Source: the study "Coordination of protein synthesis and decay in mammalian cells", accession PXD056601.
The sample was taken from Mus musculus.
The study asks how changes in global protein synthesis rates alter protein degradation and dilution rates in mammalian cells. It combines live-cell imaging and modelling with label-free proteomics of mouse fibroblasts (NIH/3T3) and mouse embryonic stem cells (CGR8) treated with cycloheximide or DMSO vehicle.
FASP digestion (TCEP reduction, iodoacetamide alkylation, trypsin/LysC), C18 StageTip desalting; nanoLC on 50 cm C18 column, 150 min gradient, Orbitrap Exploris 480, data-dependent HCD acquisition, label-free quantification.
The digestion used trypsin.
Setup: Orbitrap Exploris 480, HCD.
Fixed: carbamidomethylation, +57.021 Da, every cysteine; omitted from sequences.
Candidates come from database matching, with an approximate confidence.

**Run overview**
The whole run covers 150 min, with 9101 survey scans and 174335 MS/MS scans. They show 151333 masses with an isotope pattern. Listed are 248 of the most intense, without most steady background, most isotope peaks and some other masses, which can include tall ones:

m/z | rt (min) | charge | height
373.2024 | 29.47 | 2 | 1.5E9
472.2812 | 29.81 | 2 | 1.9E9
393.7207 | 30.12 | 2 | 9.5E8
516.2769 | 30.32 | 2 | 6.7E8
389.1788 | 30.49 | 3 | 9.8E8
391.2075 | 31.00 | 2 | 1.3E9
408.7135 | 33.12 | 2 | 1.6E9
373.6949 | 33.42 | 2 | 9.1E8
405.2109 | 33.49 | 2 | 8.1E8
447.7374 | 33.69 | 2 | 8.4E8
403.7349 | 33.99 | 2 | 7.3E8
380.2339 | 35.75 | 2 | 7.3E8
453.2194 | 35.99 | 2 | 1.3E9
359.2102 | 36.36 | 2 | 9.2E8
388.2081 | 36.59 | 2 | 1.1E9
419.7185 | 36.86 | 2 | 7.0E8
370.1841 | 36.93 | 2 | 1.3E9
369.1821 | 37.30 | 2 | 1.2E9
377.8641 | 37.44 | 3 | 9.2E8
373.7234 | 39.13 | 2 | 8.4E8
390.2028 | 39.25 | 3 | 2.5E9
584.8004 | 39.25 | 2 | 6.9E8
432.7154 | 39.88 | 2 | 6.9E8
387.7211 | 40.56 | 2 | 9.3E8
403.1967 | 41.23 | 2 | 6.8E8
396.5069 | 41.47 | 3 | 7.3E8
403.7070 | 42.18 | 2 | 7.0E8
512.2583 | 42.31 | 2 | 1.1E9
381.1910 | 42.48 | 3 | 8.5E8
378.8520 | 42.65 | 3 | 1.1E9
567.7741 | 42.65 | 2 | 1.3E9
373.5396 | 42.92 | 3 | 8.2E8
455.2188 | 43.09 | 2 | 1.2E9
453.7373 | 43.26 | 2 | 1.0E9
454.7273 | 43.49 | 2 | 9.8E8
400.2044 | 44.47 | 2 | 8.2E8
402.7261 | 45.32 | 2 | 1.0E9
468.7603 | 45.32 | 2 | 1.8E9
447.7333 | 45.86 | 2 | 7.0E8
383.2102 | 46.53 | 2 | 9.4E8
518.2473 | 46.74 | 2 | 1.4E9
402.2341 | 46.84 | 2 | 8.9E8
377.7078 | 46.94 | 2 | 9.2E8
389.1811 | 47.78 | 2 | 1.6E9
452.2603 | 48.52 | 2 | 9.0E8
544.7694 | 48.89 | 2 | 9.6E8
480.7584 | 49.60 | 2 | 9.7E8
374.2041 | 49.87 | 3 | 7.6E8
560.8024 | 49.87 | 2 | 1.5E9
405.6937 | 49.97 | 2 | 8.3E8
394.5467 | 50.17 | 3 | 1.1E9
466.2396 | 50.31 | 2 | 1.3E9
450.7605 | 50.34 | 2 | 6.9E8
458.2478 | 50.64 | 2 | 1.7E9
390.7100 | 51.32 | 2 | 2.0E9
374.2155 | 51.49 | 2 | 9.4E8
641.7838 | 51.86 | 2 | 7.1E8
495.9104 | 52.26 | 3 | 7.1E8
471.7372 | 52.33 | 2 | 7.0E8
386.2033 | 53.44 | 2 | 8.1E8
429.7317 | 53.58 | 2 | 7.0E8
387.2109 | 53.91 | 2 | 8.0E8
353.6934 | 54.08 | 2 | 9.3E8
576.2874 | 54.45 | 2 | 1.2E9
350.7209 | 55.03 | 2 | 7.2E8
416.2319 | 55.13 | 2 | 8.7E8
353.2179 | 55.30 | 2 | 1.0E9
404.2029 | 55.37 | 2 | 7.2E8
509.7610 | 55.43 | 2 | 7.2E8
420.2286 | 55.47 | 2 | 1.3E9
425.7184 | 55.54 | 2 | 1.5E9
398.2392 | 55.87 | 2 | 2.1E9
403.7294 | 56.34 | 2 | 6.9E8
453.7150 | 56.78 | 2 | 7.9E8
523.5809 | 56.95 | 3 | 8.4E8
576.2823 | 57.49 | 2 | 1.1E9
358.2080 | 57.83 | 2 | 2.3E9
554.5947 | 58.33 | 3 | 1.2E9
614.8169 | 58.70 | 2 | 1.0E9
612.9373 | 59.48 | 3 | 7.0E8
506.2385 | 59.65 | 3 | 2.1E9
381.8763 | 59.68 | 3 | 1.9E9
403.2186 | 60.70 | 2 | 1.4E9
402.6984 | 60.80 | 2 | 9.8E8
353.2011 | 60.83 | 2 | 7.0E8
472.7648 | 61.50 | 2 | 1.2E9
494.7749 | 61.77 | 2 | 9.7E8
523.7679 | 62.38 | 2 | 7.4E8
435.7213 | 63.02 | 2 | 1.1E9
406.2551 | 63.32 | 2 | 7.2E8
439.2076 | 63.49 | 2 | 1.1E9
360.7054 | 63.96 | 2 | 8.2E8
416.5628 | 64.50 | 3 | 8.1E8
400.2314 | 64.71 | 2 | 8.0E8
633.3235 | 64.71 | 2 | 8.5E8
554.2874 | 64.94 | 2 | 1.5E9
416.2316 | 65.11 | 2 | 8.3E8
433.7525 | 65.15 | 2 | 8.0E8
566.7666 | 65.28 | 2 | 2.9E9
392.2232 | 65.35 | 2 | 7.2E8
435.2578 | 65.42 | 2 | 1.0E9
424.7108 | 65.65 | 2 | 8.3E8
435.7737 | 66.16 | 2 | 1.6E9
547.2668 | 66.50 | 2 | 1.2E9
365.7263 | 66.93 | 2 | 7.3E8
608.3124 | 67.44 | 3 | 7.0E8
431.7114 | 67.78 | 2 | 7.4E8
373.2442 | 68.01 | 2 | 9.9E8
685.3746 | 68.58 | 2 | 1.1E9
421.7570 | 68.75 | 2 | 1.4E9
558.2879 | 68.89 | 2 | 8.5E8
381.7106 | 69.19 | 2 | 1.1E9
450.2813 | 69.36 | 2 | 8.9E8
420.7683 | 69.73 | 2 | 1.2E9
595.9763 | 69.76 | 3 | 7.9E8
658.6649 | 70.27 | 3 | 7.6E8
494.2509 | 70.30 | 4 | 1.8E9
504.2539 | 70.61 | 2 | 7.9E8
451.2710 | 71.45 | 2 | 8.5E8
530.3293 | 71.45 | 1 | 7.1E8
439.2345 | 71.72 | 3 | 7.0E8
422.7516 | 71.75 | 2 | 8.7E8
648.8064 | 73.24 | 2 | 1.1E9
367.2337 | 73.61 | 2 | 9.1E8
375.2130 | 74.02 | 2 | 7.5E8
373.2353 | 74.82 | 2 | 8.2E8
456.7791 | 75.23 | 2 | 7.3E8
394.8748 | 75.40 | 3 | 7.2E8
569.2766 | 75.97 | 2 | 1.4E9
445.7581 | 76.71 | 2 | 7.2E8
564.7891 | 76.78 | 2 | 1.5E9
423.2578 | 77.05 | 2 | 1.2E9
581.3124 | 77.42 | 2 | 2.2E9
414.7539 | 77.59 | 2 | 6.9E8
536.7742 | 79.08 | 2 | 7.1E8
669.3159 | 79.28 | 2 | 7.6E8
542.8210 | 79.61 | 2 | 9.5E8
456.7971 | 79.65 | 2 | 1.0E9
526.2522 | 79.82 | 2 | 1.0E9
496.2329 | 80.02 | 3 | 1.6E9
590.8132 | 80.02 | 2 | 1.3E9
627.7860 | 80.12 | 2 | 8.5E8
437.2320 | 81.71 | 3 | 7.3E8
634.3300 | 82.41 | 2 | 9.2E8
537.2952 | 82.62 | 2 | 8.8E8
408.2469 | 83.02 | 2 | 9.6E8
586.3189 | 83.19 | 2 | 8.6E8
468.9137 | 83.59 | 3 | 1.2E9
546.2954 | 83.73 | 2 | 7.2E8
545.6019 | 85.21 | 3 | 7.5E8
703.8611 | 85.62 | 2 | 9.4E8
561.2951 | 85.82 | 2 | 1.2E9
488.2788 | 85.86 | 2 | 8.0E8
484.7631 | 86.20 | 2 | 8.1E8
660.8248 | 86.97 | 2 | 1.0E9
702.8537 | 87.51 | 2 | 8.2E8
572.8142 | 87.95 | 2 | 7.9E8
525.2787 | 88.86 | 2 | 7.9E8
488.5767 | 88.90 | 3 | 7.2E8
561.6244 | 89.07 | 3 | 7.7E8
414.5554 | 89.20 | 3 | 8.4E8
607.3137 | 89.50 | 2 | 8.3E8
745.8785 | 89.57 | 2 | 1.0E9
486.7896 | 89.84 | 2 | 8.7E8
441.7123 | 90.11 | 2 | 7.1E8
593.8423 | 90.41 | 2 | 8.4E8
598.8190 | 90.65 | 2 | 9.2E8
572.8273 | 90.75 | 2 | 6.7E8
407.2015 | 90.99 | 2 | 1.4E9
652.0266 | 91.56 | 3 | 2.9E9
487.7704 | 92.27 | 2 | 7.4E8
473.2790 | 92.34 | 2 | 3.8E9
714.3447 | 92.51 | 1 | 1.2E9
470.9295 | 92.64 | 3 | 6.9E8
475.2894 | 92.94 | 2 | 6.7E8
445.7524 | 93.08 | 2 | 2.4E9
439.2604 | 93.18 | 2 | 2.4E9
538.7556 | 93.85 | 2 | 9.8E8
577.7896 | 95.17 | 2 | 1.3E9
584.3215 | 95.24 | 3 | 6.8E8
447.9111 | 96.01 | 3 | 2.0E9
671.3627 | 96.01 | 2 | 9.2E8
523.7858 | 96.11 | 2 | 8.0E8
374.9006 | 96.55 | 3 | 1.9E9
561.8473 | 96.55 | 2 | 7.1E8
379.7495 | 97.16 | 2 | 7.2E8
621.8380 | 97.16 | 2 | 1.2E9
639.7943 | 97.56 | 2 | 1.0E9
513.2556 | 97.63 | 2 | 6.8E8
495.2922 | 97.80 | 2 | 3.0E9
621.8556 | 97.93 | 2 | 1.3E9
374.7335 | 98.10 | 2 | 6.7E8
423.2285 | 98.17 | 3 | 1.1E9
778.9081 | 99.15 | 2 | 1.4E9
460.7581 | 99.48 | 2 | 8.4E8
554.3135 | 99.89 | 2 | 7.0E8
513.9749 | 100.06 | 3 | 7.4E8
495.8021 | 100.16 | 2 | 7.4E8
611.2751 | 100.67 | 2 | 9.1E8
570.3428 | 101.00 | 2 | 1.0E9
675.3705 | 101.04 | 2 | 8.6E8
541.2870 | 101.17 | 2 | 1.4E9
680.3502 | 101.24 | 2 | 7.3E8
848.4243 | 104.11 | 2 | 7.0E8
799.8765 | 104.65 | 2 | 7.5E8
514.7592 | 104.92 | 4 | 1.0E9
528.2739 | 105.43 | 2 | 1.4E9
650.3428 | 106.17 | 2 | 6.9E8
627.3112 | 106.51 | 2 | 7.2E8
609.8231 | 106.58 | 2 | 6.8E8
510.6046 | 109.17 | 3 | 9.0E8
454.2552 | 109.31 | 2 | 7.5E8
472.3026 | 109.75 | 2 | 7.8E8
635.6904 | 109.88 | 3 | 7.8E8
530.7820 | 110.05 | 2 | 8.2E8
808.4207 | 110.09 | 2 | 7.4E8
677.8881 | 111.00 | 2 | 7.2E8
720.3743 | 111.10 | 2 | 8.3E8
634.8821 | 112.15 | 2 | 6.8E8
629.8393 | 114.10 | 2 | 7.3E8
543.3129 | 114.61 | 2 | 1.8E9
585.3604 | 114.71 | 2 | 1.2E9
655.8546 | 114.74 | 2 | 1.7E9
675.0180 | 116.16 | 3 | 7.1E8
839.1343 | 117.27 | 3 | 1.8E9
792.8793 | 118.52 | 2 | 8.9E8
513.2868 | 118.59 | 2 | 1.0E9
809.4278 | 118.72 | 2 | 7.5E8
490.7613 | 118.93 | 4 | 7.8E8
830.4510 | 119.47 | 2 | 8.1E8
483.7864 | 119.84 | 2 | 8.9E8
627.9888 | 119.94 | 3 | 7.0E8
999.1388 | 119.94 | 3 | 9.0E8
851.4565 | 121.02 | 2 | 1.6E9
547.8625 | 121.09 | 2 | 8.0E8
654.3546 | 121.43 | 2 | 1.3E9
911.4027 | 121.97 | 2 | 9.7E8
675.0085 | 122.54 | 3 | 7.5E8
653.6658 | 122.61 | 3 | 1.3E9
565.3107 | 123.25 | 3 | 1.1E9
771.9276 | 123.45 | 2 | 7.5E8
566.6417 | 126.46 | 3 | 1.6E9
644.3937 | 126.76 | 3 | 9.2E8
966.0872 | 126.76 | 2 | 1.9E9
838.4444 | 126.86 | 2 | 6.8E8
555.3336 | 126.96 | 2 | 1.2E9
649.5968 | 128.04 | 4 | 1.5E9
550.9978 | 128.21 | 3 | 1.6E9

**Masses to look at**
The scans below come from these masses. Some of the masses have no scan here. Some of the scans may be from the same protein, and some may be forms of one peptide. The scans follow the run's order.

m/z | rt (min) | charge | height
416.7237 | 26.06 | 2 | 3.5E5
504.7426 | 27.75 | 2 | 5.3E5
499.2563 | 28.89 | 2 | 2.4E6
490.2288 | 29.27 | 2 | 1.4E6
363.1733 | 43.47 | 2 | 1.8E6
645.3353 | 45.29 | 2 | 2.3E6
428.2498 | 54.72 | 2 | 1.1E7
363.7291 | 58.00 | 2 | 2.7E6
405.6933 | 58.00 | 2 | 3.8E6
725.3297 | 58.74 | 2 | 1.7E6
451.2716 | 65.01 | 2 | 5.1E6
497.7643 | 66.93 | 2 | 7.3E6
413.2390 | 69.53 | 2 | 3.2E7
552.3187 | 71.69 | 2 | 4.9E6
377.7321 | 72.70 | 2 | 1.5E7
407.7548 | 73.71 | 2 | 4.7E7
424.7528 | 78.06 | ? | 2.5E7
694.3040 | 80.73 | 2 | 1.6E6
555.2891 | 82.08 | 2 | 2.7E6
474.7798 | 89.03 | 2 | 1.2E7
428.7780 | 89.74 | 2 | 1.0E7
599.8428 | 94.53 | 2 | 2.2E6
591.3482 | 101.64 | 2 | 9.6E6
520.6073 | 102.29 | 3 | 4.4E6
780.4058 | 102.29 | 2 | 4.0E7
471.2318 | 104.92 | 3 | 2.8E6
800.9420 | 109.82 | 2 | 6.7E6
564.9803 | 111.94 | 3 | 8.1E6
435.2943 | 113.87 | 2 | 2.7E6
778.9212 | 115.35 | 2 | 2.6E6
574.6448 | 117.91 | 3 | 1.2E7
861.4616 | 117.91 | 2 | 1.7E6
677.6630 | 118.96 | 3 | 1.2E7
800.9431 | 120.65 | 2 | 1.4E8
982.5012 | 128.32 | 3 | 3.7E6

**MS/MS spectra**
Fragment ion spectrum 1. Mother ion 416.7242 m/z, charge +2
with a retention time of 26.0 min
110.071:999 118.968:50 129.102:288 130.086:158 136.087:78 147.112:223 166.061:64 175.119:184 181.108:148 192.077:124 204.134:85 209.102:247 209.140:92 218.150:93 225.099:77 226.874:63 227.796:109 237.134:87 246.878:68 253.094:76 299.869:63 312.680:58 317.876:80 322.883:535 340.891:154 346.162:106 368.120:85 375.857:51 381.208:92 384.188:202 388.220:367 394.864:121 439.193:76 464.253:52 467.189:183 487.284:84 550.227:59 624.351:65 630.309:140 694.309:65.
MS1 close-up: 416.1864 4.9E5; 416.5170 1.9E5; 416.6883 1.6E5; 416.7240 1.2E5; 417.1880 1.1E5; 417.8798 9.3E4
Interpreted peaks: 147.112 is y(1) +K | 204.134 is y(2) +G | 388.220 is y(4) +PS | 487.284 is y(5) +V | 624.351 is y(6) +H | 312.680 is y(6)++ | 381.208 is y(7)++ +H | 209.102 is b(2) +AH | 346.162 is b(3) +H | 129.102 is y(1)-H2O | 130.086 is y(1)-NH3 | 181.108 is a(2) | 209.140 is internal HV-CO | 237.134 is internal HV | 110.071 is immonium H
Proposed sequence: AHHVPSGK
Estimated probability: 99%
Protein: Dual specificity mitogen-activated protein kinase kinase 5 (Map2k5, Q9WVS7)

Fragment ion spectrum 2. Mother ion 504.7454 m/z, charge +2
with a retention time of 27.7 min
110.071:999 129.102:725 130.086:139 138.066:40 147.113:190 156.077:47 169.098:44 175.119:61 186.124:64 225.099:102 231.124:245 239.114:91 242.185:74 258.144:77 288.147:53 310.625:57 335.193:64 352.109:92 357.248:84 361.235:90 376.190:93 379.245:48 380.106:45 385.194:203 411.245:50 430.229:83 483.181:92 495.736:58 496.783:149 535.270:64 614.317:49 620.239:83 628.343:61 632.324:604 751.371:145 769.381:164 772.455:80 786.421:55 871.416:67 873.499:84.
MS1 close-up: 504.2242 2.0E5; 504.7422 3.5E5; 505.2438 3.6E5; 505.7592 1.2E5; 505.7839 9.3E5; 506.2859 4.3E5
Interpreted peaks: 147.113 is y(1) +K | 871.416 is y(7) | 225.099 is b(2) +HS | 483.181 is b(4) +EE | 620.239 is b(5) +H | 310.625 is b(5)++ | 129.102 is y(1)-H2O | 130.086 is y(1)-NH3 | 258.144 is y(2)-H2O | 495.736 is precursor-H2O++ | 110.071 is immonium H
Proposed sequence: HSEEHLEK
Estimated probability: 90%
Protein: Membrane-associated guanylate kinase, WW and PDZ domain-containing protein 3 (Magi3, Q9EQJ9)

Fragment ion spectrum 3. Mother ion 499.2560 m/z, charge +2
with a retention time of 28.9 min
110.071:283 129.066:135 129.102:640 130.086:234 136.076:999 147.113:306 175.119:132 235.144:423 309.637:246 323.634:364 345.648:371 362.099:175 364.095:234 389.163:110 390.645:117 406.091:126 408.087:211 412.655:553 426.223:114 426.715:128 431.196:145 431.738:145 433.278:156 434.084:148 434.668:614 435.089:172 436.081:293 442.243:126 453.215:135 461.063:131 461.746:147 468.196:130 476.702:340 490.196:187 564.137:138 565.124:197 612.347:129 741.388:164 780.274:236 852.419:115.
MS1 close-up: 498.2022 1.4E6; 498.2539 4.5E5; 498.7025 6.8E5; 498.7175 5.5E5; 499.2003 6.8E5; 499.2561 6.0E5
Interpreted peaks: 147.113 is y(1) +K | 442.243 is y(4) +HSA | 612.347 is y(6) +AV | 741.388 is y(7) +E | 129.066 is b(2) +GA | 129.102 is y(1)-H2O | 130.086 is y(1)-NH3 | 852.419 is y(8)-NH3 | 426.223 is y(8)-H2O++ | 426.715 is y(8)-NH3++ | 461.746 is y(9)-H2O++ | 110.071 is immonium H
Proposed sequence: GAQEAVHSAK
Estimated probability: 99%
Protein: NEDD4-binding protein 1 (N4bp1, Q6A037)

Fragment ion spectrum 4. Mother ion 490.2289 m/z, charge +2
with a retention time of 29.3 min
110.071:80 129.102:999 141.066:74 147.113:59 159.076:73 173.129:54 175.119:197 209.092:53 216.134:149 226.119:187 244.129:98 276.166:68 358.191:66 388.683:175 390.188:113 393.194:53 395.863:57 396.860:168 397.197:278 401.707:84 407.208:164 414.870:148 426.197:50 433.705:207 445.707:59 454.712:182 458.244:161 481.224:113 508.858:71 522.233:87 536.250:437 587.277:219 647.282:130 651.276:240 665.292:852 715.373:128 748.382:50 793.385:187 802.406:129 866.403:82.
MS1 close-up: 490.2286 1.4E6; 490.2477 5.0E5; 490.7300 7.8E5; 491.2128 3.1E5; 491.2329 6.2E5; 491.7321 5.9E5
Interpreted peaks: 175.119 is y(1) +R | 276.166 is y(2) +T | 407.208 is y(3) +M | 536.250 is y(4) +E | 665.292 is y(5) +E | 793.385 is y(6) +K | 397.197 is y(6)++ | 454.712 is y(7)++ +D | 647.282 is y(5)-H2O | 388.683 is y(6)-NH3++ | 445.707 is y(7)-H2O++ | 426.197 is b(4)-H2O | 159.076 is a(2) | 481.224 is precursor-H2O++ | 216.134 is internal DK-CO | 244.129 is internal DK
Proposed sequence: ADKEEMTR
Estimated probability: 99%
Protein: V-type proton ATPase subunit C 1 (Atp6v1c1, Q9Z1G3)

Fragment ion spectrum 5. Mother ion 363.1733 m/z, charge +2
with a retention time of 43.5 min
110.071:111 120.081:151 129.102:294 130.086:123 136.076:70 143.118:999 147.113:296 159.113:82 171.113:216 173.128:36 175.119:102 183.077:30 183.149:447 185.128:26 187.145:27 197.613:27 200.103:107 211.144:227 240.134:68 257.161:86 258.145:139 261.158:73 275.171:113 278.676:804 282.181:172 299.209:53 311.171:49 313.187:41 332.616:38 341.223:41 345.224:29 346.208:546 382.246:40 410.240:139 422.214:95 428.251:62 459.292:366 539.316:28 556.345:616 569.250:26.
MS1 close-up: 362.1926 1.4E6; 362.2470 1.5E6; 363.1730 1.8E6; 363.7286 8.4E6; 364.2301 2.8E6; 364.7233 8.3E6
Interpreted peaks: nothing assigned
Proposed sequence: unknown

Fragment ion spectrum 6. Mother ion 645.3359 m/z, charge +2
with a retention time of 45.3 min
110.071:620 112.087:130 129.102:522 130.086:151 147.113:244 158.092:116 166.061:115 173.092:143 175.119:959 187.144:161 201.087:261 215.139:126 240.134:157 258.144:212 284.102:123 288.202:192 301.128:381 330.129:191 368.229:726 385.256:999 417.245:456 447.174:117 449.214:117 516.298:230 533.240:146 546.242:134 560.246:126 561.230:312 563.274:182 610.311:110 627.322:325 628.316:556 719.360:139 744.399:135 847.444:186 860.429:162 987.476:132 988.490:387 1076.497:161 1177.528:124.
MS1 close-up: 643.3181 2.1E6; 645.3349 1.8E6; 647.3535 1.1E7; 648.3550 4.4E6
Interpreted peaks: 147.113 is y(1) +K | 719.360 is y(6) | 847.444 is y(7) +K | 201.087 is b(2) +AE | 330.129 is b(3) +E | 129.102 is y(1)-H2O | 130.086 is y(1)-NH3 | 258.144 is y(2)-H2O | 563.274 is b(10)-H2O++ | 173.092 is a(2)
Proposed sequence: AEELKDTVQEK
Estimated probability: 90%
Protein: Membrane-associated guanylate kinase, WW and PDZ domain-containing protein 3 (Magi3, Q9EQJ9)

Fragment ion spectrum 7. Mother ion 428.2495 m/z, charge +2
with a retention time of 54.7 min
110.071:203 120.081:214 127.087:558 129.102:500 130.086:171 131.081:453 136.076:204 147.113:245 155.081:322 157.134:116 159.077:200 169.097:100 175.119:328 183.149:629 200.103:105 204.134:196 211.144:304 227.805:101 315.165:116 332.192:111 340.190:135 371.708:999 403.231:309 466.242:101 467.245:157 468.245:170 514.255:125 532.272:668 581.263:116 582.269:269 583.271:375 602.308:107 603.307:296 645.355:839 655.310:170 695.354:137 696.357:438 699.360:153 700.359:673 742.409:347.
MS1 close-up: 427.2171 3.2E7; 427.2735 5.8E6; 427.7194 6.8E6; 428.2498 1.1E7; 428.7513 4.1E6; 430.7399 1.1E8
Interpreted peaks: 147.113 is y(1) +K | 204.134 is y(2) +G | 332.192 is y(3) +Q | 403.231 is y(4) +A | 532.272 is y(5) +E | 645.355 is y(6) +L | 742.409 is y(7) +P | 371.708 is y(7)++ | 211.144 is b(2) +LP | 129.102 is y(1)-H2O | 130.086 is y(1)-NH3 | 315.165 is y(3)-NH3 | 183.149 is a(2) | 200.103 is internal AQ
Proposed sequence: LPLEAQGK
Estimated probability: 99%
Protein: Ubiquitin-protein ligase E3A (Ube3a, O08759)

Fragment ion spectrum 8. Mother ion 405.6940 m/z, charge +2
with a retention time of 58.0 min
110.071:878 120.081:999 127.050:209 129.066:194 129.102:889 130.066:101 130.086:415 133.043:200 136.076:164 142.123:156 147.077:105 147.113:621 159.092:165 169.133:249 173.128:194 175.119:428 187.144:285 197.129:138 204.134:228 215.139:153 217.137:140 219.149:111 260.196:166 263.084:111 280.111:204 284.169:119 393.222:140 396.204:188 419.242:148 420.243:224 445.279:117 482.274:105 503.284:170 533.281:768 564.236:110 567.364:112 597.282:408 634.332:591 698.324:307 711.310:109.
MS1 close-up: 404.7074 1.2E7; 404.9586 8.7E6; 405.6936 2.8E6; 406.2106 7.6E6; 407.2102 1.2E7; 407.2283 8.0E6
Interpreted peaks: 147.113 is y(1) +K | 204.134 is y(2) +G | 564.236 is y(5) +NMD | 711.310 is y(6) +F | 129.102 is y(1)-H2O | 130.086 is y(1)-NH3 | 219.149 is a(2) | 120.081 is immonium F
Proposed sequence: VFNMDGK
Estimated probability: 95%
Protein: tRNA (guanine(37)-N(1))-methyltransferase (Trmt5, Q9D0C4)

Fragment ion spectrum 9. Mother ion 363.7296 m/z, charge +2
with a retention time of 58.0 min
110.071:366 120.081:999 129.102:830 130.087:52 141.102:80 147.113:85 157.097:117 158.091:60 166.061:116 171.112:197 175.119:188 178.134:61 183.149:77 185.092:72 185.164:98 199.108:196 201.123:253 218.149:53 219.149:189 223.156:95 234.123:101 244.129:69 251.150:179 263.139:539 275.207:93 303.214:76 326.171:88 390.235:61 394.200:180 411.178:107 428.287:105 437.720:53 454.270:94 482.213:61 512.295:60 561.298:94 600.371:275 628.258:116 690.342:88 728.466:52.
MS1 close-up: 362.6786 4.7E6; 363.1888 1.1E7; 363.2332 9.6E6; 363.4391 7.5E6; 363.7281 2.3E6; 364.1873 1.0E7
Interpreted peaks: nothing assigned
Proposed sequence: none found

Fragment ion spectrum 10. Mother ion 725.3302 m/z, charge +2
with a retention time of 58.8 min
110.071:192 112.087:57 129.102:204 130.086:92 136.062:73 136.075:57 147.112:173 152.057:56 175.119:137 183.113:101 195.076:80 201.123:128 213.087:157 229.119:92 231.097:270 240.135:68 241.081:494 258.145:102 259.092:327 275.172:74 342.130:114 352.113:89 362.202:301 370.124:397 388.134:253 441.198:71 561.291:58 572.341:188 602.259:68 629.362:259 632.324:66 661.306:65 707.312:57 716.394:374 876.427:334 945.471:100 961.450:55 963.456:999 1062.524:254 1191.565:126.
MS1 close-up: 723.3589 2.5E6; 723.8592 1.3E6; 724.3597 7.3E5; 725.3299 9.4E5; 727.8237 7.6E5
Interpreted peaks: 147.112 is y(1) +K | 275.172 is y(2) +Q | 362.202 is y(3) +S | 572.341 is y(5) +PL | 629.362 is y(6) +G | 716.394 is y(7) +S | 876.427 is y(8) +C | 963.456 is y(9) +S | 1062.524 is y(10) +V | 1191.565 is y(11) +E | 259.092 is b(2) +EE | 388.134 is b(3) +E | 129.102 is y(1)-H2O | 130.086 is y(1)-NH3 | 258.145 is y(2)-NH3 | 241.081 is b(2)-H2O | 370.124 is b(3)-H2O | 231.097 is a(2) | 183.113 is internal LS-H2O | 201.123 is internal LS | 229.119 is internal EV
Proposed sequence: EEEVSCSGPLSQK
Estimated probability: 99%
Protein: Anaphase-promoting complex subunit 5 (Anapc5, Q8BTZ4)

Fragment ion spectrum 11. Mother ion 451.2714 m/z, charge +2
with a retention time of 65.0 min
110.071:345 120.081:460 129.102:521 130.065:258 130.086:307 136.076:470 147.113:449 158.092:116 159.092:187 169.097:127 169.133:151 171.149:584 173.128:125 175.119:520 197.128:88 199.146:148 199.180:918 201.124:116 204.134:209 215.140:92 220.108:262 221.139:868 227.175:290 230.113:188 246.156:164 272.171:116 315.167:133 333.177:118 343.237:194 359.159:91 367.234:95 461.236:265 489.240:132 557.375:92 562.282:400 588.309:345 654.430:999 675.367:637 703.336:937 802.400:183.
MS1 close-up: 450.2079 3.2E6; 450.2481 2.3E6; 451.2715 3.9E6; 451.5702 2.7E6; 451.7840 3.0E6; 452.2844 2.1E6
Interpreted peaks: 147.113 is y(1) +K | 204.134 is y(2) +G | 333.177 is y(3) +E | 461.236 is y(5) +GA | 562.282 is y(6) +T | 675.367 is y(7) +L | 227.175 is b(2) +LI | 129.102 is y(1)-H2O | 130.086 is y(1)-NH3 | 315.167 is y(3)-H2O | 199.180 is a(2) | 230.113 is internal TGA | 359.159 is internal TGAE
Proposed sequence: LILTGAEGK
Estimated probability: 99%
Protein: Anaphase-promoting complex subunit 5 (Anapc5, Q8BTZ4)

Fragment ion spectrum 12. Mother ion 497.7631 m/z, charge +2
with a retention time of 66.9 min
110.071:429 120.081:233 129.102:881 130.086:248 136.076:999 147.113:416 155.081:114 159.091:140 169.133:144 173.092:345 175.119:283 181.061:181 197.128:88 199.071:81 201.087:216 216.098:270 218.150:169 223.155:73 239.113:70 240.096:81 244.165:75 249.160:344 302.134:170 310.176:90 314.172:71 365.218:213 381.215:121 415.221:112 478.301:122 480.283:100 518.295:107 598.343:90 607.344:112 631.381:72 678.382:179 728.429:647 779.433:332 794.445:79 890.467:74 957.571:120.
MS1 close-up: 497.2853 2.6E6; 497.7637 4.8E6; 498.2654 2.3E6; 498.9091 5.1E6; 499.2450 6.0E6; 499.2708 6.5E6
Interpreted peaks: 147.113 is y(1) +K | 218.150 is y(2) +A | 365.218 is y(3) +F | 478.301 is y(4) +L | 607.344 is y(5) +E | 678.382 is y(6) +A | 779.433 is y(7) +T | 216.098 is b(2) +SQ | 129.102 is y(1)-H2O | 130.086 is y(1)-NH3 | 381.215 is y(7)-H2O++ | 890.467 is y(8)-NH3 | 199.071 is b(2)-NH3 | 302.134 is internal TAE | 314.172 is internal AEL | 415.221 is internal TAEL | 120.081 is immonium F
Proposed sequence: SQTAELFAK
Estimated probability: 99%
Protein: DnaJ heat shock protein family (Hsp40) member C13 (Dnajc13, D4AFX7)
Probably mixed in: YIQQTKPLTLER (3+), giving 175.119 is y(1) | 518.295 is y(4) | 631.381 is y(5) | 728.429 is y(6) | 957.571 is y(8)

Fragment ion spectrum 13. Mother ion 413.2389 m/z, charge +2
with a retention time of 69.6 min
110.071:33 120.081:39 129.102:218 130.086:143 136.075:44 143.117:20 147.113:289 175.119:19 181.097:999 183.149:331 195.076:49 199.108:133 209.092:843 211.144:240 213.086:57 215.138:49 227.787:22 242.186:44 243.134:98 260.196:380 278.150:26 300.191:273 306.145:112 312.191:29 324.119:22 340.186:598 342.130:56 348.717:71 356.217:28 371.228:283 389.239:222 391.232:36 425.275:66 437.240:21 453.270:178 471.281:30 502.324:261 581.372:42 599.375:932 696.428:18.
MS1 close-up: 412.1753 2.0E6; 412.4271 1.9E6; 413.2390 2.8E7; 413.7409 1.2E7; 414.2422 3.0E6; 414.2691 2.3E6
Interpreted peaks: 147.113 is y(1) +K | 260.196 is y(2) +L | 389.239 is y(3) +E | 502.324 is y(4) +L | 599.375 is y(5) +P | 300.191 is y(5)++ | 696.428 is y(6) +P | 348.717 is y(6)++ | 437.240 is b(4) | 129.102 is y(1)-H2O | 130.086 is y(1)-NH3 | 242.186 is y(2)-H2O | 371.228 is y(3)-H2O | 209.092 is b(2)-H2O | 306.145 is b(3)-H2O | 199.108 is a(2) | 183.149 is internal PL-CO | 211.144 is internal PL | 215.138 is internal LE-CO | 243.134 is internal LE | 340.186 is internal PLE | 356.217 is internal LEL | 453.270 is internal PLEL
Proposed sequence: EPPLELK
Estimated probability: 99%
Protein: Actin-related protein 2/3 complex subunit 2 (Arpc2, Q9CVB6)

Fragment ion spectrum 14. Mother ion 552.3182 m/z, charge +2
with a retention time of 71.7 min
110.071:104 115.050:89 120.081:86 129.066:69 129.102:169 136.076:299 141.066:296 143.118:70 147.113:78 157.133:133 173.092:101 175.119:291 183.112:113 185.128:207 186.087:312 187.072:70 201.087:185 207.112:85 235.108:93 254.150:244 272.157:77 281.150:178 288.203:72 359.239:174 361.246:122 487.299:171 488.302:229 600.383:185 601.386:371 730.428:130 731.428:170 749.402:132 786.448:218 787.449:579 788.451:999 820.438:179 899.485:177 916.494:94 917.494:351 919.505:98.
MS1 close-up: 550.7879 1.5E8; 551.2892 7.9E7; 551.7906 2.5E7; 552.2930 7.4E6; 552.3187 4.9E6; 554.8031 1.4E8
Interpreted peaks: 147.113 is y(1) +K | 361.246 is y(3) +TL | 749.402 is y(7) | 820.438 is y(8) +A | 919.505 is y(9) +V | 185.128 is b(2) +LA | 129.102 is y(1)-H2O | 157.133 is a(2)
Proposed sequence: LAVASATETLK
Estimated probability: 90%
Protein: DnaJ heat shock protein family (Hsp40) member C13 (Dnajc13, D4AFX7)
Probably mixed in: GGAEGELQALR (2+), giving 115.050 is b(2) | 175.119 is y(1) | 186.087 is b(3) | 288.203 is y(2) | 359.239 is y(3) | 487.299 is y(4) | 600.383 is y(5) | 786.448 is y(7)

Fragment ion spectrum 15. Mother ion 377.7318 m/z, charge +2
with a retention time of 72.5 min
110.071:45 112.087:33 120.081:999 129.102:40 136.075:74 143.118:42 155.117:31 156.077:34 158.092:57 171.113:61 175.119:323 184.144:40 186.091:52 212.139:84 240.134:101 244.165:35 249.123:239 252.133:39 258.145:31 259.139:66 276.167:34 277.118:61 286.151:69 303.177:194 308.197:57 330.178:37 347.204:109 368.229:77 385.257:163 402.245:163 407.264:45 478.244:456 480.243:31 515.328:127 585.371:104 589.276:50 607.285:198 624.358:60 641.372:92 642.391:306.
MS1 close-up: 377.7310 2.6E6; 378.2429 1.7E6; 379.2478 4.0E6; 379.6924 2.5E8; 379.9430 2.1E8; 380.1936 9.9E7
Interpreted peaks: 175.119 is y(1) +R | 402.245 is y(4) +AGV | 515.328 is y(5) +L | 240.134 is b(3) +APA | 158.092 is y(1)-NH3 | 212.139 is a(3) | 112.087 is immonium R-NH3
Proposed sequence: APALAGVR
Estimated probability: 40%
Next best: none of these, probability 60%
Protein: Heat shock protein 75 kDa, mitochondrial (Trap1, Q9CQN1), if the peptide is right

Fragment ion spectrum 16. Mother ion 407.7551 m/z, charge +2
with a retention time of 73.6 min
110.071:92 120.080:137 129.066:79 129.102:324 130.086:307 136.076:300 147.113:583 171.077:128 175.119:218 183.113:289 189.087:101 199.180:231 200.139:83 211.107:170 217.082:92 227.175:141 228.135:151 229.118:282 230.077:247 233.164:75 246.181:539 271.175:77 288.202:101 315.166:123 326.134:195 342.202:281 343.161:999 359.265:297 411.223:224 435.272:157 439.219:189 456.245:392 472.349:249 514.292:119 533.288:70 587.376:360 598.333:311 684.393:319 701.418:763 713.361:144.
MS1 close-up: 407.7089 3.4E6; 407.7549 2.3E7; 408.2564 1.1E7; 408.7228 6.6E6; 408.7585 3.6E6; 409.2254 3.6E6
Interpreted peaks: 147.113 is y(1) +K | 246.181 is y(2) +V | 359.265 is y(3) +L | 472.349 is y(4) +L | 587.376 is y(5) +D | 701.418 is y(6) +N | 228.135 is b(2) +LN | 343.161 is b(3) +D | 456.245 is b(4) +L | 129.102 is y(1)-H2O | 130.086 is y(1)-NH3 | 684.393 is y(6)-NH3 | 211.107 is b(2)-NH3 | 326.134 is b(3)-NH3 | 439.219 is b(4)-NH3 | 200.139 is a(2) | 315.166 is a(3) | 199.180 is internal LL-CO | 227.175 is internal LL | 229.118 is internal DL | 230.077 is internal ND | 342.202 is internal DLL
Proposed sequence: LNDLLVK
Estimated probability: 98%
Protein: Heat shock protein 75 kDa, mitochondrial (Trap1, Q9CQN1) (or a close relative)

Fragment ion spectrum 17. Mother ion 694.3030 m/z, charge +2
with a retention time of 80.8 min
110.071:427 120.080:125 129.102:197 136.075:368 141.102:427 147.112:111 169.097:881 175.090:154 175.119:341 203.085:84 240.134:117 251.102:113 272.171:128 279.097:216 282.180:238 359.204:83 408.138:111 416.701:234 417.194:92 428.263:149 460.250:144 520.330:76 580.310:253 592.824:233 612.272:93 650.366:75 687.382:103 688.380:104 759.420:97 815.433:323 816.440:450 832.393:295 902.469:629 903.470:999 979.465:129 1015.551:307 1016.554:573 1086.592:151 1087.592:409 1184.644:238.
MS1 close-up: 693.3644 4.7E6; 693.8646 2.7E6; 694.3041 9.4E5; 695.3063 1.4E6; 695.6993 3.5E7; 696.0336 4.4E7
Interpreted peaks: nothing assigned
Proposed sequence: unknown

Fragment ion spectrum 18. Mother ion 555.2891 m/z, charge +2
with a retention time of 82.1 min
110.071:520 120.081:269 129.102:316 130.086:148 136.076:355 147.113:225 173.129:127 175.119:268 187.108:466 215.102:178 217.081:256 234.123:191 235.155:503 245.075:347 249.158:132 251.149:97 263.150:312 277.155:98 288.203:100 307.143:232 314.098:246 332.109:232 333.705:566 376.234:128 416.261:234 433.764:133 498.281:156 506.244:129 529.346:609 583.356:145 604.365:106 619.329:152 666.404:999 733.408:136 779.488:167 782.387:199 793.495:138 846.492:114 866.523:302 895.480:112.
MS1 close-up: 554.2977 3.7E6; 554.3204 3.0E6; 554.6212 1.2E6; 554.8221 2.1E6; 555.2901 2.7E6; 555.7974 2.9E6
Interpreted peaks: 147.113 is y(1) +K | 506.244 is y(4) +TEE | 619.329 is y(5) +L | 782.387 is y(6) +Y | 895.480 is y(7) +I | 215.102 is b(2) +DV | 129.102 is y(1)-H2O | 130.086 is y(1)-NH3 | 187.108 is a(2) | 136.076 is immonium Y
Proposed sequence: DVIYLTEEK
Estimated probability: 99%
Protein: Ubiquitin-protein ligase E3A (Ube3a, O08759)

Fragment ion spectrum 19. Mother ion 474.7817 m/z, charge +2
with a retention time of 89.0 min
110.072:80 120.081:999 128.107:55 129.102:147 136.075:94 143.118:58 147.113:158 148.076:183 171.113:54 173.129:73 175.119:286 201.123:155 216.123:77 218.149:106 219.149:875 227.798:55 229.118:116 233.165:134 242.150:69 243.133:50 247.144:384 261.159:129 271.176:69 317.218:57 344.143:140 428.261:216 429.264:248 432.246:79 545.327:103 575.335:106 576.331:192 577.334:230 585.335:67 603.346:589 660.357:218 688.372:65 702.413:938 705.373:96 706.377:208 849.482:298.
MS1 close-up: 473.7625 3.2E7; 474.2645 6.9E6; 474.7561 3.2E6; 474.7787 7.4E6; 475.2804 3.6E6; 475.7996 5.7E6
Interpreted peaks: 175.119 is y(1) +R | 603.346 is y(5) | 702.413 is y(6) +V | 849.482 is y(7) +F | 247.144 is b(2) +VF | 271.176 is y(2)-NH3 | 585.335 is y(5)-H2O | 219.149 is a(2) | 201.123 is internal VE-CO | 229.118 is internal VE | 120.081 is immonium F
Proposed sequence: VFVESVLR
Estimated probability: 75%
Next best: none of these, probability 25%
Protein: V-type proton ATPase subunit C 1 (Atp6v1c1, Q9Z1G3) (or a close relative), if the peptide is right

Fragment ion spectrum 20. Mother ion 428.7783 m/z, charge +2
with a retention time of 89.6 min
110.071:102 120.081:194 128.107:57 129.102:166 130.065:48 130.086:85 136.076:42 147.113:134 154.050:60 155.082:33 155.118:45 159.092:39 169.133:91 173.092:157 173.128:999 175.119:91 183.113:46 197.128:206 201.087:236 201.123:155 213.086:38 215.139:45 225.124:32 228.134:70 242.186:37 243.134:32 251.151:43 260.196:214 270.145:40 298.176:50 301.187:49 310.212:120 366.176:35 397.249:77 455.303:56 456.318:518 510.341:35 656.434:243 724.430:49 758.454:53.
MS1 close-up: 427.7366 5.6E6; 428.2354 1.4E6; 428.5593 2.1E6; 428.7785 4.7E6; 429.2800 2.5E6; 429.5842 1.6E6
Interpreted peaks: 147.113 is y(1) +K | 260.196 is y(2) +L | 456.318 is y(4) +PV | 656.434 is y(6) +SI | 201.123 is b(2) +TV | 129.102 is y(1)-H2O | 130.086 is y(1)-NH3 | 242.186 is y(2)-H2O | 183.113 is b(2)-H2O | 270.145 is b(3)-H2O | 173.128 is a(2) | 169.133 is internal PV-CO | 197.128 is internal PV | 298.176 is internal SIP | 310.212 is internal IPV
Proposed sequence: TVSIPVLK
Estimated probability: 99%
Protein: tRNA (guanine(37)-N(1))-methyltransferase (Trmt5, Q9D0C4)

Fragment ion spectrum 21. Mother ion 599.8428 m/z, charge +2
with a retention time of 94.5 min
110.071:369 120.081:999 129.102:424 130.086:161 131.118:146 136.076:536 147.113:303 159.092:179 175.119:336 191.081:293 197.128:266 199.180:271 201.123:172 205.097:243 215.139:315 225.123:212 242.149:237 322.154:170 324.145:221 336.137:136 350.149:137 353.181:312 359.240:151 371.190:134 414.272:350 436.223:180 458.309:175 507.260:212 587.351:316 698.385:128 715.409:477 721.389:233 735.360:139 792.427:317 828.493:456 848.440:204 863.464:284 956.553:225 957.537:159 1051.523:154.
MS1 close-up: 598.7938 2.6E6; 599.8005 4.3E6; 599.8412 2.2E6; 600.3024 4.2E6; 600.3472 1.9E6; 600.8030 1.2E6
Interpreted peaks: 175.119 is y(1) +R | 359.240 is y(3) +AL | 458.309 is y(4) +V | 587.351 is y(5) +E | 715.409 is y(6) +Q | 828.493 is y(7) +L | 956.553 is y(8) +Q | 371.190 is b(3) +ELQ | 698.385 is y(6)-NH3 | 225.123 is b(2)-H2O | 353.181 is b(3)-H2O | 215.139 is a(2)
Proposed sequence: ELQLQEVALR
Estimated probability: 99%
Protein: DDB1- and CUL4-associated factor 1 (Dcaf1, Q80TR8)

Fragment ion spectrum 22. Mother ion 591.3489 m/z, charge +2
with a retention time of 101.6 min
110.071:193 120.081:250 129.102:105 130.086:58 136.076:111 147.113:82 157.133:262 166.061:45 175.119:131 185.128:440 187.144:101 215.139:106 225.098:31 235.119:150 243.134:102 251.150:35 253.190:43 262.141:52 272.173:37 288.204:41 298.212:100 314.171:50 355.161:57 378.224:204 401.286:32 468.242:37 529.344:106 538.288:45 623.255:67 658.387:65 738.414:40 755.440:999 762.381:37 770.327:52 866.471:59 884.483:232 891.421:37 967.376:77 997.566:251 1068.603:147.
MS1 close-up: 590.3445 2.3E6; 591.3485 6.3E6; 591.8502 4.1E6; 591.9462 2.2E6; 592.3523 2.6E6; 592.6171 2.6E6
Interpreted peaks: 175.119 is y(1) +R | 288.204 is y(2) +L | 401.286 is y(3) +I | 529.344 is y(4) +Q | 658.387 is y(5) +E | 755.440 is y(6) +P | 378.224 is y(6)++ | 884.483 is y(7) +E | 997.566 is y(8) +L | 1068.603 is y(9) +A | 185.128 is b(2) +IA | 298.212 is b(3) +L | 738.414 is y(6)-NH3 | 866.471 is y(7)-H2O | 157.133 is a(2) | 215.139 is internal LE-CO | 243.134 is internal LE | 314.171 is internal ALE | 355.161 is internal PEQ | 468.242 is internal PEQI
Proposed sequence: IALEPEQILR
Estimated probability: 99%
Protein: Programmed cell death protein 2 (Pdcd2, P46718)

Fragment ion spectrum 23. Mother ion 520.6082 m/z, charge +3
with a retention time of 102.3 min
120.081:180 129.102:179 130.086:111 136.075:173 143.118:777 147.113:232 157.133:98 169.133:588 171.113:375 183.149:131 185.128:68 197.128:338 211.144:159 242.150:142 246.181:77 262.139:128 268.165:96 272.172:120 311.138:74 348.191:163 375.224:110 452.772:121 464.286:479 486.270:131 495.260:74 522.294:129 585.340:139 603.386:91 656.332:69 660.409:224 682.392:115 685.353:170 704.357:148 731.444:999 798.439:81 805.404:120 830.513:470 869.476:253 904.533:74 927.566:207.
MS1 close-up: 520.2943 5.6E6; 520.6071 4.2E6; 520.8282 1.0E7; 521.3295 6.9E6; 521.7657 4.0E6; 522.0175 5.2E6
Interpreted peaks: 147.113 is y(1) +K | 704.357 is y(8) | 805.404 is y(9) +T | 171.113 is b(2) +LG | 129.102 is y(1)-H2O | 130.086 is y(1)-NH3 | 143.118 is a(2)
Proposed sequence: LGEWAVVTGGTDGIGK
Estimated probability: 90%
Protein: Very-long-chain 3-oxoacyl-CoA reductase (Hsd17b12, O70503)
Probably mixed in: IPVAGPFLVK (2+), giving 211.144 is b(2) | 246.181 is y(2) | 603.386 is y(5) | 660.409 is y(6) | 682.392 is b(7) | 731.444 is y(7) | 830.513 is y(8) | 927.566 is y(9)

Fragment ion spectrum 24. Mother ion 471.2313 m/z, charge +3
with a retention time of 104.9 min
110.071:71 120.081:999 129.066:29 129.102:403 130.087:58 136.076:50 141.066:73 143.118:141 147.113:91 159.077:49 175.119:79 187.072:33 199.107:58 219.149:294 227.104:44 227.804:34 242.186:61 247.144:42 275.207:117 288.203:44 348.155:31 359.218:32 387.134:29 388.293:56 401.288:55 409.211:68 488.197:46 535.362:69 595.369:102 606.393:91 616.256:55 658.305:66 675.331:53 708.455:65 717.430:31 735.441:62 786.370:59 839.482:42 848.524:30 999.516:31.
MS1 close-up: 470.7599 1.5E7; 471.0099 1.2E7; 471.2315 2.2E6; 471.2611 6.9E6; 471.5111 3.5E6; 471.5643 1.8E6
Interpreted peaks: 175.119 is y(1) +R | 288.203 is y(2) +L | 401.288 is y(3) +L | 595.369 is y(5) +GH | 708.455 is y(6) +L | 839.482 is y(7) +M | 999.516 is y(8) +C | 409.211 is y(10)+++ +PE | 187.072 is b(2) +AD | 159.077 is a(2) | 110.071 is immonium H
Proposed sequence: ADPECMLGHLLR
Estimated probability: 90%
Protein: DDB1- and CUL4-associated factor 1 (Dcaf1, Q80TR8)

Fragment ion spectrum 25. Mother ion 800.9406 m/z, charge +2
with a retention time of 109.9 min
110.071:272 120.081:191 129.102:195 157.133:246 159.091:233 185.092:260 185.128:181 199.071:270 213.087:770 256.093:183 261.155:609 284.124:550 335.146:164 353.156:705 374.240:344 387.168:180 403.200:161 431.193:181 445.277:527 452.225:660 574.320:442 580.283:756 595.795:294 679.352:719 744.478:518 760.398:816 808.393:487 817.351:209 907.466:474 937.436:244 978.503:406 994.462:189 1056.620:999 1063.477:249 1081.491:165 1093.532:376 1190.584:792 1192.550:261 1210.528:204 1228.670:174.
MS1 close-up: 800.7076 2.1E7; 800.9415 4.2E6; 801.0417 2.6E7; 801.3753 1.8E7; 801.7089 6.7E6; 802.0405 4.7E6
Interpreted peaks: 744.478 is y(6) | 1056.620 is y(9) +PSQ | 1228.670 is y(11) +GD | 185.128 is b(2) +AL | 937.436 is b(10)-NH3 | 157.133 is a(2) | 120.081 is immonium F
Proposed sequence: ALSTGDPSQPVLLFR
Estimated probability: 80%
Next best: none of these, probability 20%
Protein: Inosine triphosphate pyrophosphatase (Itpa, Q9D892), if the peptide is right

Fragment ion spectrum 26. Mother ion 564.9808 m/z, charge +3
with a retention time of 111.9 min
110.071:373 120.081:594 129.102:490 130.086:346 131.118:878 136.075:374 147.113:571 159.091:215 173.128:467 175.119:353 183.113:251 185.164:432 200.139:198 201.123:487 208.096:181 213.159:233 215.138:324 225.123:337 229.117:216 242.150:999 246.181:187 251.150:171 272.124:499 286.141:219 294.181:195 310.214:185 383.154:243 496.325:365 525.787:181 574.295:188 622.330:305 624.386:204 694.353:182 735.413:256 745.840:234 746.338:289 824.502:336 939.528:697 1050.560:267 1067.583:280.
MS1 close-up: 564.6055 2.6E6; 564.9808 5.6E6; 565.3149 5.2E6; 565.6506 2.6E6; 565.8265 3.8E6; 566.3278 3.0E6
Interpreted peaks: 147.113 is y(1) +K | 246.181 is y(2) +V | 496.325 is y(4) +HL | 624.386 is y(5) +Q | 824.502 is y(7) +SL | 939.528 is y(8) +D | 1067.583 is y(9) +Q | 242.150 is b(2) +LQ | 129.102 is y(1)-H2O | 130.086 is y(1)-NH3 | 1050.560 is y(9)-NH3 | 525.787 is y(9)-NH3++ | 225.123 is b(2)-NH3 | 272.124 is internal VGD | 286.141 is internal GDL | 110.071 is immonium H
Proposed sequence: LQVGDLQDSLQHLVK
Estimated probability: 99%
Protein: Interleukin-1 receptor-like 1 (Il1rl1, P14719)

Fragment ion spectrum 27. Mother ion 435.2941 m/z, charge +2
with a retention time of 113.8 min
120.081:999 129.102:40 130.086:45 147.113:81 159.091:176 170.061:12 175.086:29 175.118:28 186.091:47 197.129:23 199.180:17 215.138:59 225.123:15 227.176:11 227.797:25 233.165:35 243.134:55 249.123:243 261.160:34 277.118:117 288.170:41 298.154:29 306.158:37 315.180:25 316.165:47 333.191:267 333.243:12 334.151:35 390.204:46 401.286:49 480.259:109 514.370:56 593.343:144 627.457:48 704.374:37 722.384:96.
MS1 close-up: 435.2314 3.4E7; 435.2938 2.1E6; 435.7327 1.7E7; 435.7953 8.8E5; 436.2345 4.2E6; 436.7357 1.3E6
Interpreted peaks: 175.118 is y(1) +R | 401.286 is y(3) +LI | 514.370 is y(4) +L | 627.457 is y(5) +L | 243.134 is b(2) +EL | 225.123 is b(2)-H2O | 215.138 is a(2)
Proposed sequence: ELLLLIR
Estimated probability: 70%
Next best: ELILLLR, probability 15%; none of these, probability 15%
I/L variants: identical fragment masses.
Protein: DDB1- and CUL4-associated factor 1 (Dcaf1, Q80TR8) (or a close relative)

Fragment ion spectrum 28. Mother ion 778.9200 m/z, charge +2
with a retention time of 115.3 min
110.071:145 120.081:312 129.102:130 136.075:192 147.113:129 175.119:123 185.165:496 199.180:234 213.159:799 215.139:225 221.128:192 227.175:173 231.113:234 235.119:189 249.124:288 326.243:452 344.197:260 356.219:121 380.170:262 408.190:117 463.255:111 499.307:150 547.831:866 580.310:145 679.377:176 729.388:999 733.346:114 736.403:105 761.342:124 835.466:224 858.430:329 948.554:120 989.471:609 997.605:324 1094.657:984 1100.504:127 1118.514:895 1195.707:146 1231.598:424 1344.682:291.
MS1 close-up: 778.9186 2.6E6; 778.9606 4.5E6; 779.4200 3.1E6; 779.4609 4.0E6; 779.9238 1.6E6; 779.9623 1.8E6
Interpreted peaks: 175.119 is y(1) +R | 729.388 is y(7) | 858.430 is y(8) +E | 989.471 is y(9) +M | 1118.514 is y(10) +E | 1231.598 is y(11) +I | 1344.682 is y(12) +L | 213.159 is b(2) +VI | 326.243 is b(3) +L | 1100.504 is y(10)-H2O | 185.165 is a(2) | 199.180 is internal IL-CO | 227.175 is internal IL | 356.219 is internal LIE
Proposed sequence: VILIEMEPLGEASR
Estimated probability: 99%
Protein: Interleukin-1 receptor-like 1 (Il1rl1, P14719)
Probably mixed in: FTITPPSAQVVGVLK (2+), giving 147.113 is y(1) | 249.124 is b(2) | 463.255 is b(4) | 997.605 is y(10) | 1094.657 is y(11) | 1195.707 is y(12)

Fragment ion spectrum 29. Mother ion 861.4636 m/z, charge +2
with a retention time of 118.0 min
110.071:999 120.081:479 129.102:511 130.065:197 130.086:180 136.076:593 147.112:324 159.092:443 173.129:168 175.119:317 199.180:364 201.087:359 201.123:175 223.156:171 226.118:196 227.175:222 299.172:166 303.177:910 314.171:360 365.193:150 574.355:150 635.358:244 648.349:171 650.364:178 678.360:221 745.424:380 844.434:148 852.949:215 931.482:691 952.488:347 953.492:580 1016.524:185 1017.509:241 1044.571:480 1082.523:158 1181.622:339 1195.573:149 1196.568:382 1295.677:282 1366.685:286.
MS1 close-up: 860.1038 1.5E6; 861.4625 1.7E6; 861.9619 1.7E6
Interpreted peaks: 175.119 is y(1) +R | 303.177 is y(2) +Q | 745.424 is y(6) | 931.482 is y(8) +AD | 1044.571 is y(9) +L | 1181.622 is y(10) +H | 1295.677 is y(11) +N | 648.349 is y(11)++ | 201.087 is b(2) +AE | 314.171 is b(3) +I | 678.360 is b(6) +INH | 650.364 is a(6) | 852.949 is precursor-NH3++ | 199.180 is internal II-CO | 227.175 is internal II | 365.193 is internal INH | 110.071 is immonium H
Proposed sequence: AEIINHLADLLTDQR
Estimated probability: 99%
Protein: Delta-1-pyrroline-5-carboxylate synthase (Aldh18a1, Q9Z110)

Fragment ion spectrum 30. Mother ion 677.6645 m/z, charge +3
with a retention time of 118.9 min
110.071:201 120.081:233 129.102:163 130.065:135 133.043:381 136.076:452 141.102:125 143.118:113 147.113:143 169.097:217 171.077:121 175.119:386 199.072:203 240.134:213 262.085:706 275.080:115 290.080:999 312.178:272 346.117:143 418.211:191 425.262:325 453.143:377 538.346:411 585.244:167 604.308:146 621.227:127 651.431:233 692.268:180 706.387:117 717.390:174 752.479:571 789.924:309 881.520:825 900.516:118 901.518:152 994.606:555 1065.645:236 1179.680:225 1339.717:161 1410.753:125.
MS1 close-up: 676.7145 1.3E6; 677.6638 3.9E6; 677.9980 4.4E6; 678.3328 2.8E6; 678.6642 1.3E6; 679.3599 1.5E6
Interpreted peaks: 175.119 is y(1) +R | 312.178 is y(2) +H | 425.262 is y(3) +I | 538.346 is y(4) +L | 651.431 is y(5) +L | 752.479 is y(6) +T | 881.520 is y(7) +E | 994.606 is y(8) +L | 1065.645 is y(9) +A | 1179.680 is y(10) +N | 1339.717 is y(11) +C | 1410.753 is y(12) +A | 789.924 is y(14)++ +PA | 290.080 is b(2) +CE | 453.143 is b(3) +Y | 692.268 is b(6) +PAA | 133.043 is a(1) | 262.085 is a(2) | 141.102 is internal PA-CO | 169.097 is internal PA | 240.134 is internal PAA | 275.080 is internal CN | 346.117 is internal ACN | 585.244 is internal PAACNA | 110.071 is immonium H | 136.076 is immonium Y
Proposed sequence: CEYPAACNALETLLIHR
Estimated probability: 99%
Protein: Delta-1-pyrroline-5-carboxylate synthase (Aldh18a1, Q9Z110)

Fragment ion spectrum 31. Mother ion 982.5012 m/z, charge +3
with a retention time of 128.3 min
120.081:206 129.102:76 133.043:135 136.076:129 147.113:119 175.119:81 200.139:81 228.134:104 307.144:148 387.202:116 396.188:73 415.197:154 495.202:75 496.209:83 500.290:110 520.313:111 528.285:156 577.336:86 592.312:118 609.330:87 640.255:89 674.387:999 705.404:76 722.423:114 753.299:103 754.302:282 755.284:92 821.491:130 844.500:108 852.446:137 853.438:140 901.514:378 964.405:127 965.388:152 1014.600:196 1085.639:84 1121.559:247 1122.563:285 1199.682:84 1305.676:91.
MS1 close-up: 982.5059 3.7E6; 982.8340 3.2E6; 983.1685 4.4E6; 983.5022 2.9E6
Interpreted peaks: 147.113 is y(1) +K | 520.313 is y(4) +PYI | 577.336 is y(5) +G | 674.387 is y(6) +P | 844.500 is y(8) +GL | 901.514 is y(9) +G | 1014.600 is y(10) +L | 1085.639 is y(11) +A | 1199.682 is y(12) +N | 228.134 is b(2) +QV | 609.330 is b(6) | 722.423 is b(7) +L | 821.491 is b(8) +V | 129.102 is y(1)-H2O | 396.188 is b(4)-NH3 | 592.312 is b(6)-NH3 | 200.139 is a(2) | 415.197 is internal PGPY | 528.285 is internal PGPYI | 120.081 is immonium F | 133.043 is immonium C(cam) | 136.076 is immonium Y
Proposed sequence: QVQGPVLVEDTCLCFNALGGLPGPYIK
Estimated probability: 99%
Protein: Inosine triphosphate pyrophosphatase (Itpa, Q9D892)

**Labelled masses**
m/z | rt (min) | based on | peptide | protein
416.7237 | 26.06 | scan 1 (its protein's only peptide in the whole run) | AHHVPSGK | Map2k5 (rests on one peptide)
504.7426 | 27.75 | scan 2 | HSEEHLEK | Magi3
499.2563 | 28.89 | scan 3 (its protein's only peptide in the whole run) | GAQEAVHSAK | N4bp1 (rests on one peptide)
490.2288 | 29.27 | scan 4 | ADKEEMTR | Atp6v1c1
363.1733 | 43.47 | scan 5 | unassigned | -
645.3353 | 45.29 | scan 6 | AEELKDTVQEK | Magi3
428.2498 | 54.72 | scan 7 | LPLEAQGK | Ube3a
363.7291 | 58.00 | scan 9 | unassigned | -
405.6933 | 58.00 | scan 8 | VFNMDGK | Trmt5
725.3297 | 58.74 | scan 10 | EEEVSCSGPLSQK | Anapc5
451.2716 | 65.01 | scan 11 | LILTGAEGK | Anapc5
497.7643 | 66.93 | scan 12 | SQTAELFAK | Dnajc13
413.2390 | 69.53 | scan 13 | EPPLELK | Arpc2
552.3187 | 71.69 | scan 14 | LAVASATETLK | Dnajc13
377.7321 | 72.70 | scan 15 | APALAGVR (only a guess) | Trap1, if the peptide is right
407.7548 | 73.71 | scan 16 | LNDLLVK | Trap1 (or a close relative)
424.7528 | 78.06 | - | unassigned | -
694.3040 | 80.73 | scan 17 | unassigned | -
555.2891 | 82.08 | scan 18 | DVIYLTEEK | Ube3a
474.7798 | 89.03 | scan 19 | VFVESVLR (uncertain) | Atp6v1c1 (or a close relative), if the peptide is right
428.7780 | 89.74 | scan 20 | TVSIPVLK | Trmt5
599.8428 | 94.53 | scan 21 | ELQLQEVALR | Dcaf1
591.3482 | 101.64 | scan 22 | IALEPEQILR | Pdcd2
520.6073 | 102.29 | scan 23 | LGEWAVVTGGTDGIGK | Hsd17b12
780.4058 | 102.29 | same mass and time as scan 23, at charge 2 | LGEWAVVTGGTDGIGK | Hsd17b12
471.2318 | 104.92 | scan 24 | ADPECMLGHLLR | Dcaf1
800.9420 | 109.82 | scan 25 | ALSTGDPSQPVLLFR (uncertain) | Itpa, if the peptide is right
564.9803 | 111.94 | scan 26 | LQVGDLQDSLQHLVK | Il1rl1
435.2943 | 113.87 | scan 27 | ELLLLIR (I or L uncertain) | Dcaf1 (or a close relative)
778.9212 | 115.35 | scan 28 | VILIEMEPLGEASR | Il1rl1
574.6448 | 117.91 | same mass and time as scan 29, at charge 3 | AEIINHLADLLTDQR | Aldh18a1
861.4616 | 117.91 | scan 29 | AEIINHLADLLTDQR | Aldh18a1
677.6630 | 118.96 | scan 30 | CEYPAACNALETLLIHR | Aldh18a1
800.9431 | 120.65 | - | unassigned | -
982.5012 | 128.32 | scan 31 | QVQGPVLVEDTCLCFNALGGLPGPYIK | Itpa

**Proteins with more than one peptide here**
- Scans 2 and 6: 2 peptides of Membrane-associated guanylate kinase, WW and PDZ domain-containing protein 3 (Magi3, Q9EQJ9). These scans cover residues 1162-1172 and 1231-1238 of its 1476 residues.
- Scans 7 and 18: 2 peptides of Ubiquitin-protein ligase E3A (Ube3a, O08759). These scans cover residues 119-127 and 311-318 of its 870 residues.
- Scans 8 and 20: 2 peptides of tRNA (guanine(37)-N(1))-methyltransferase (Trmt5, Q9D0C4). These scans cover residues 86-93 and 344-350 of its 501 residues.
- Scans 10 and 11: 2 peptides of Anaphase-promoting complex subunit 5 (Anapc5, Q8BTZ4). These scans cover residues 183-195 and 266-274 of its 740 residues.
- Scans 12 and 14: 2 peptides of DnaJ heat shock protein family (Hsp40) member C13 (Dnajc13, D4AFX7). These scans cover residues 1626-1636 and 1878-1886 of its 2248 residues.
- Scans 21, 24 and 27: 3 peptides of DDB1- and CUL4-associated factor 1 (Dcaf1, Q80TR8). These scans cover residues 65-76, 181-190 and 848-854 of its 1506 residues. 1 of the peptides could also come from a close relative.
- Scans 26 and 28: 2 peptides of Interleukin-1 receptor-like 1 (Il1rl1, P14719). These scans cover residues 482-510 of its 567 residues.
- Scans 29 and 30: 2 peptides of Delta-1-pyrroline-5-carboxylate synthase (Aldh18a1, Q9Z110). These scans cover residues 386-400 and 606-622 of its 795 residues.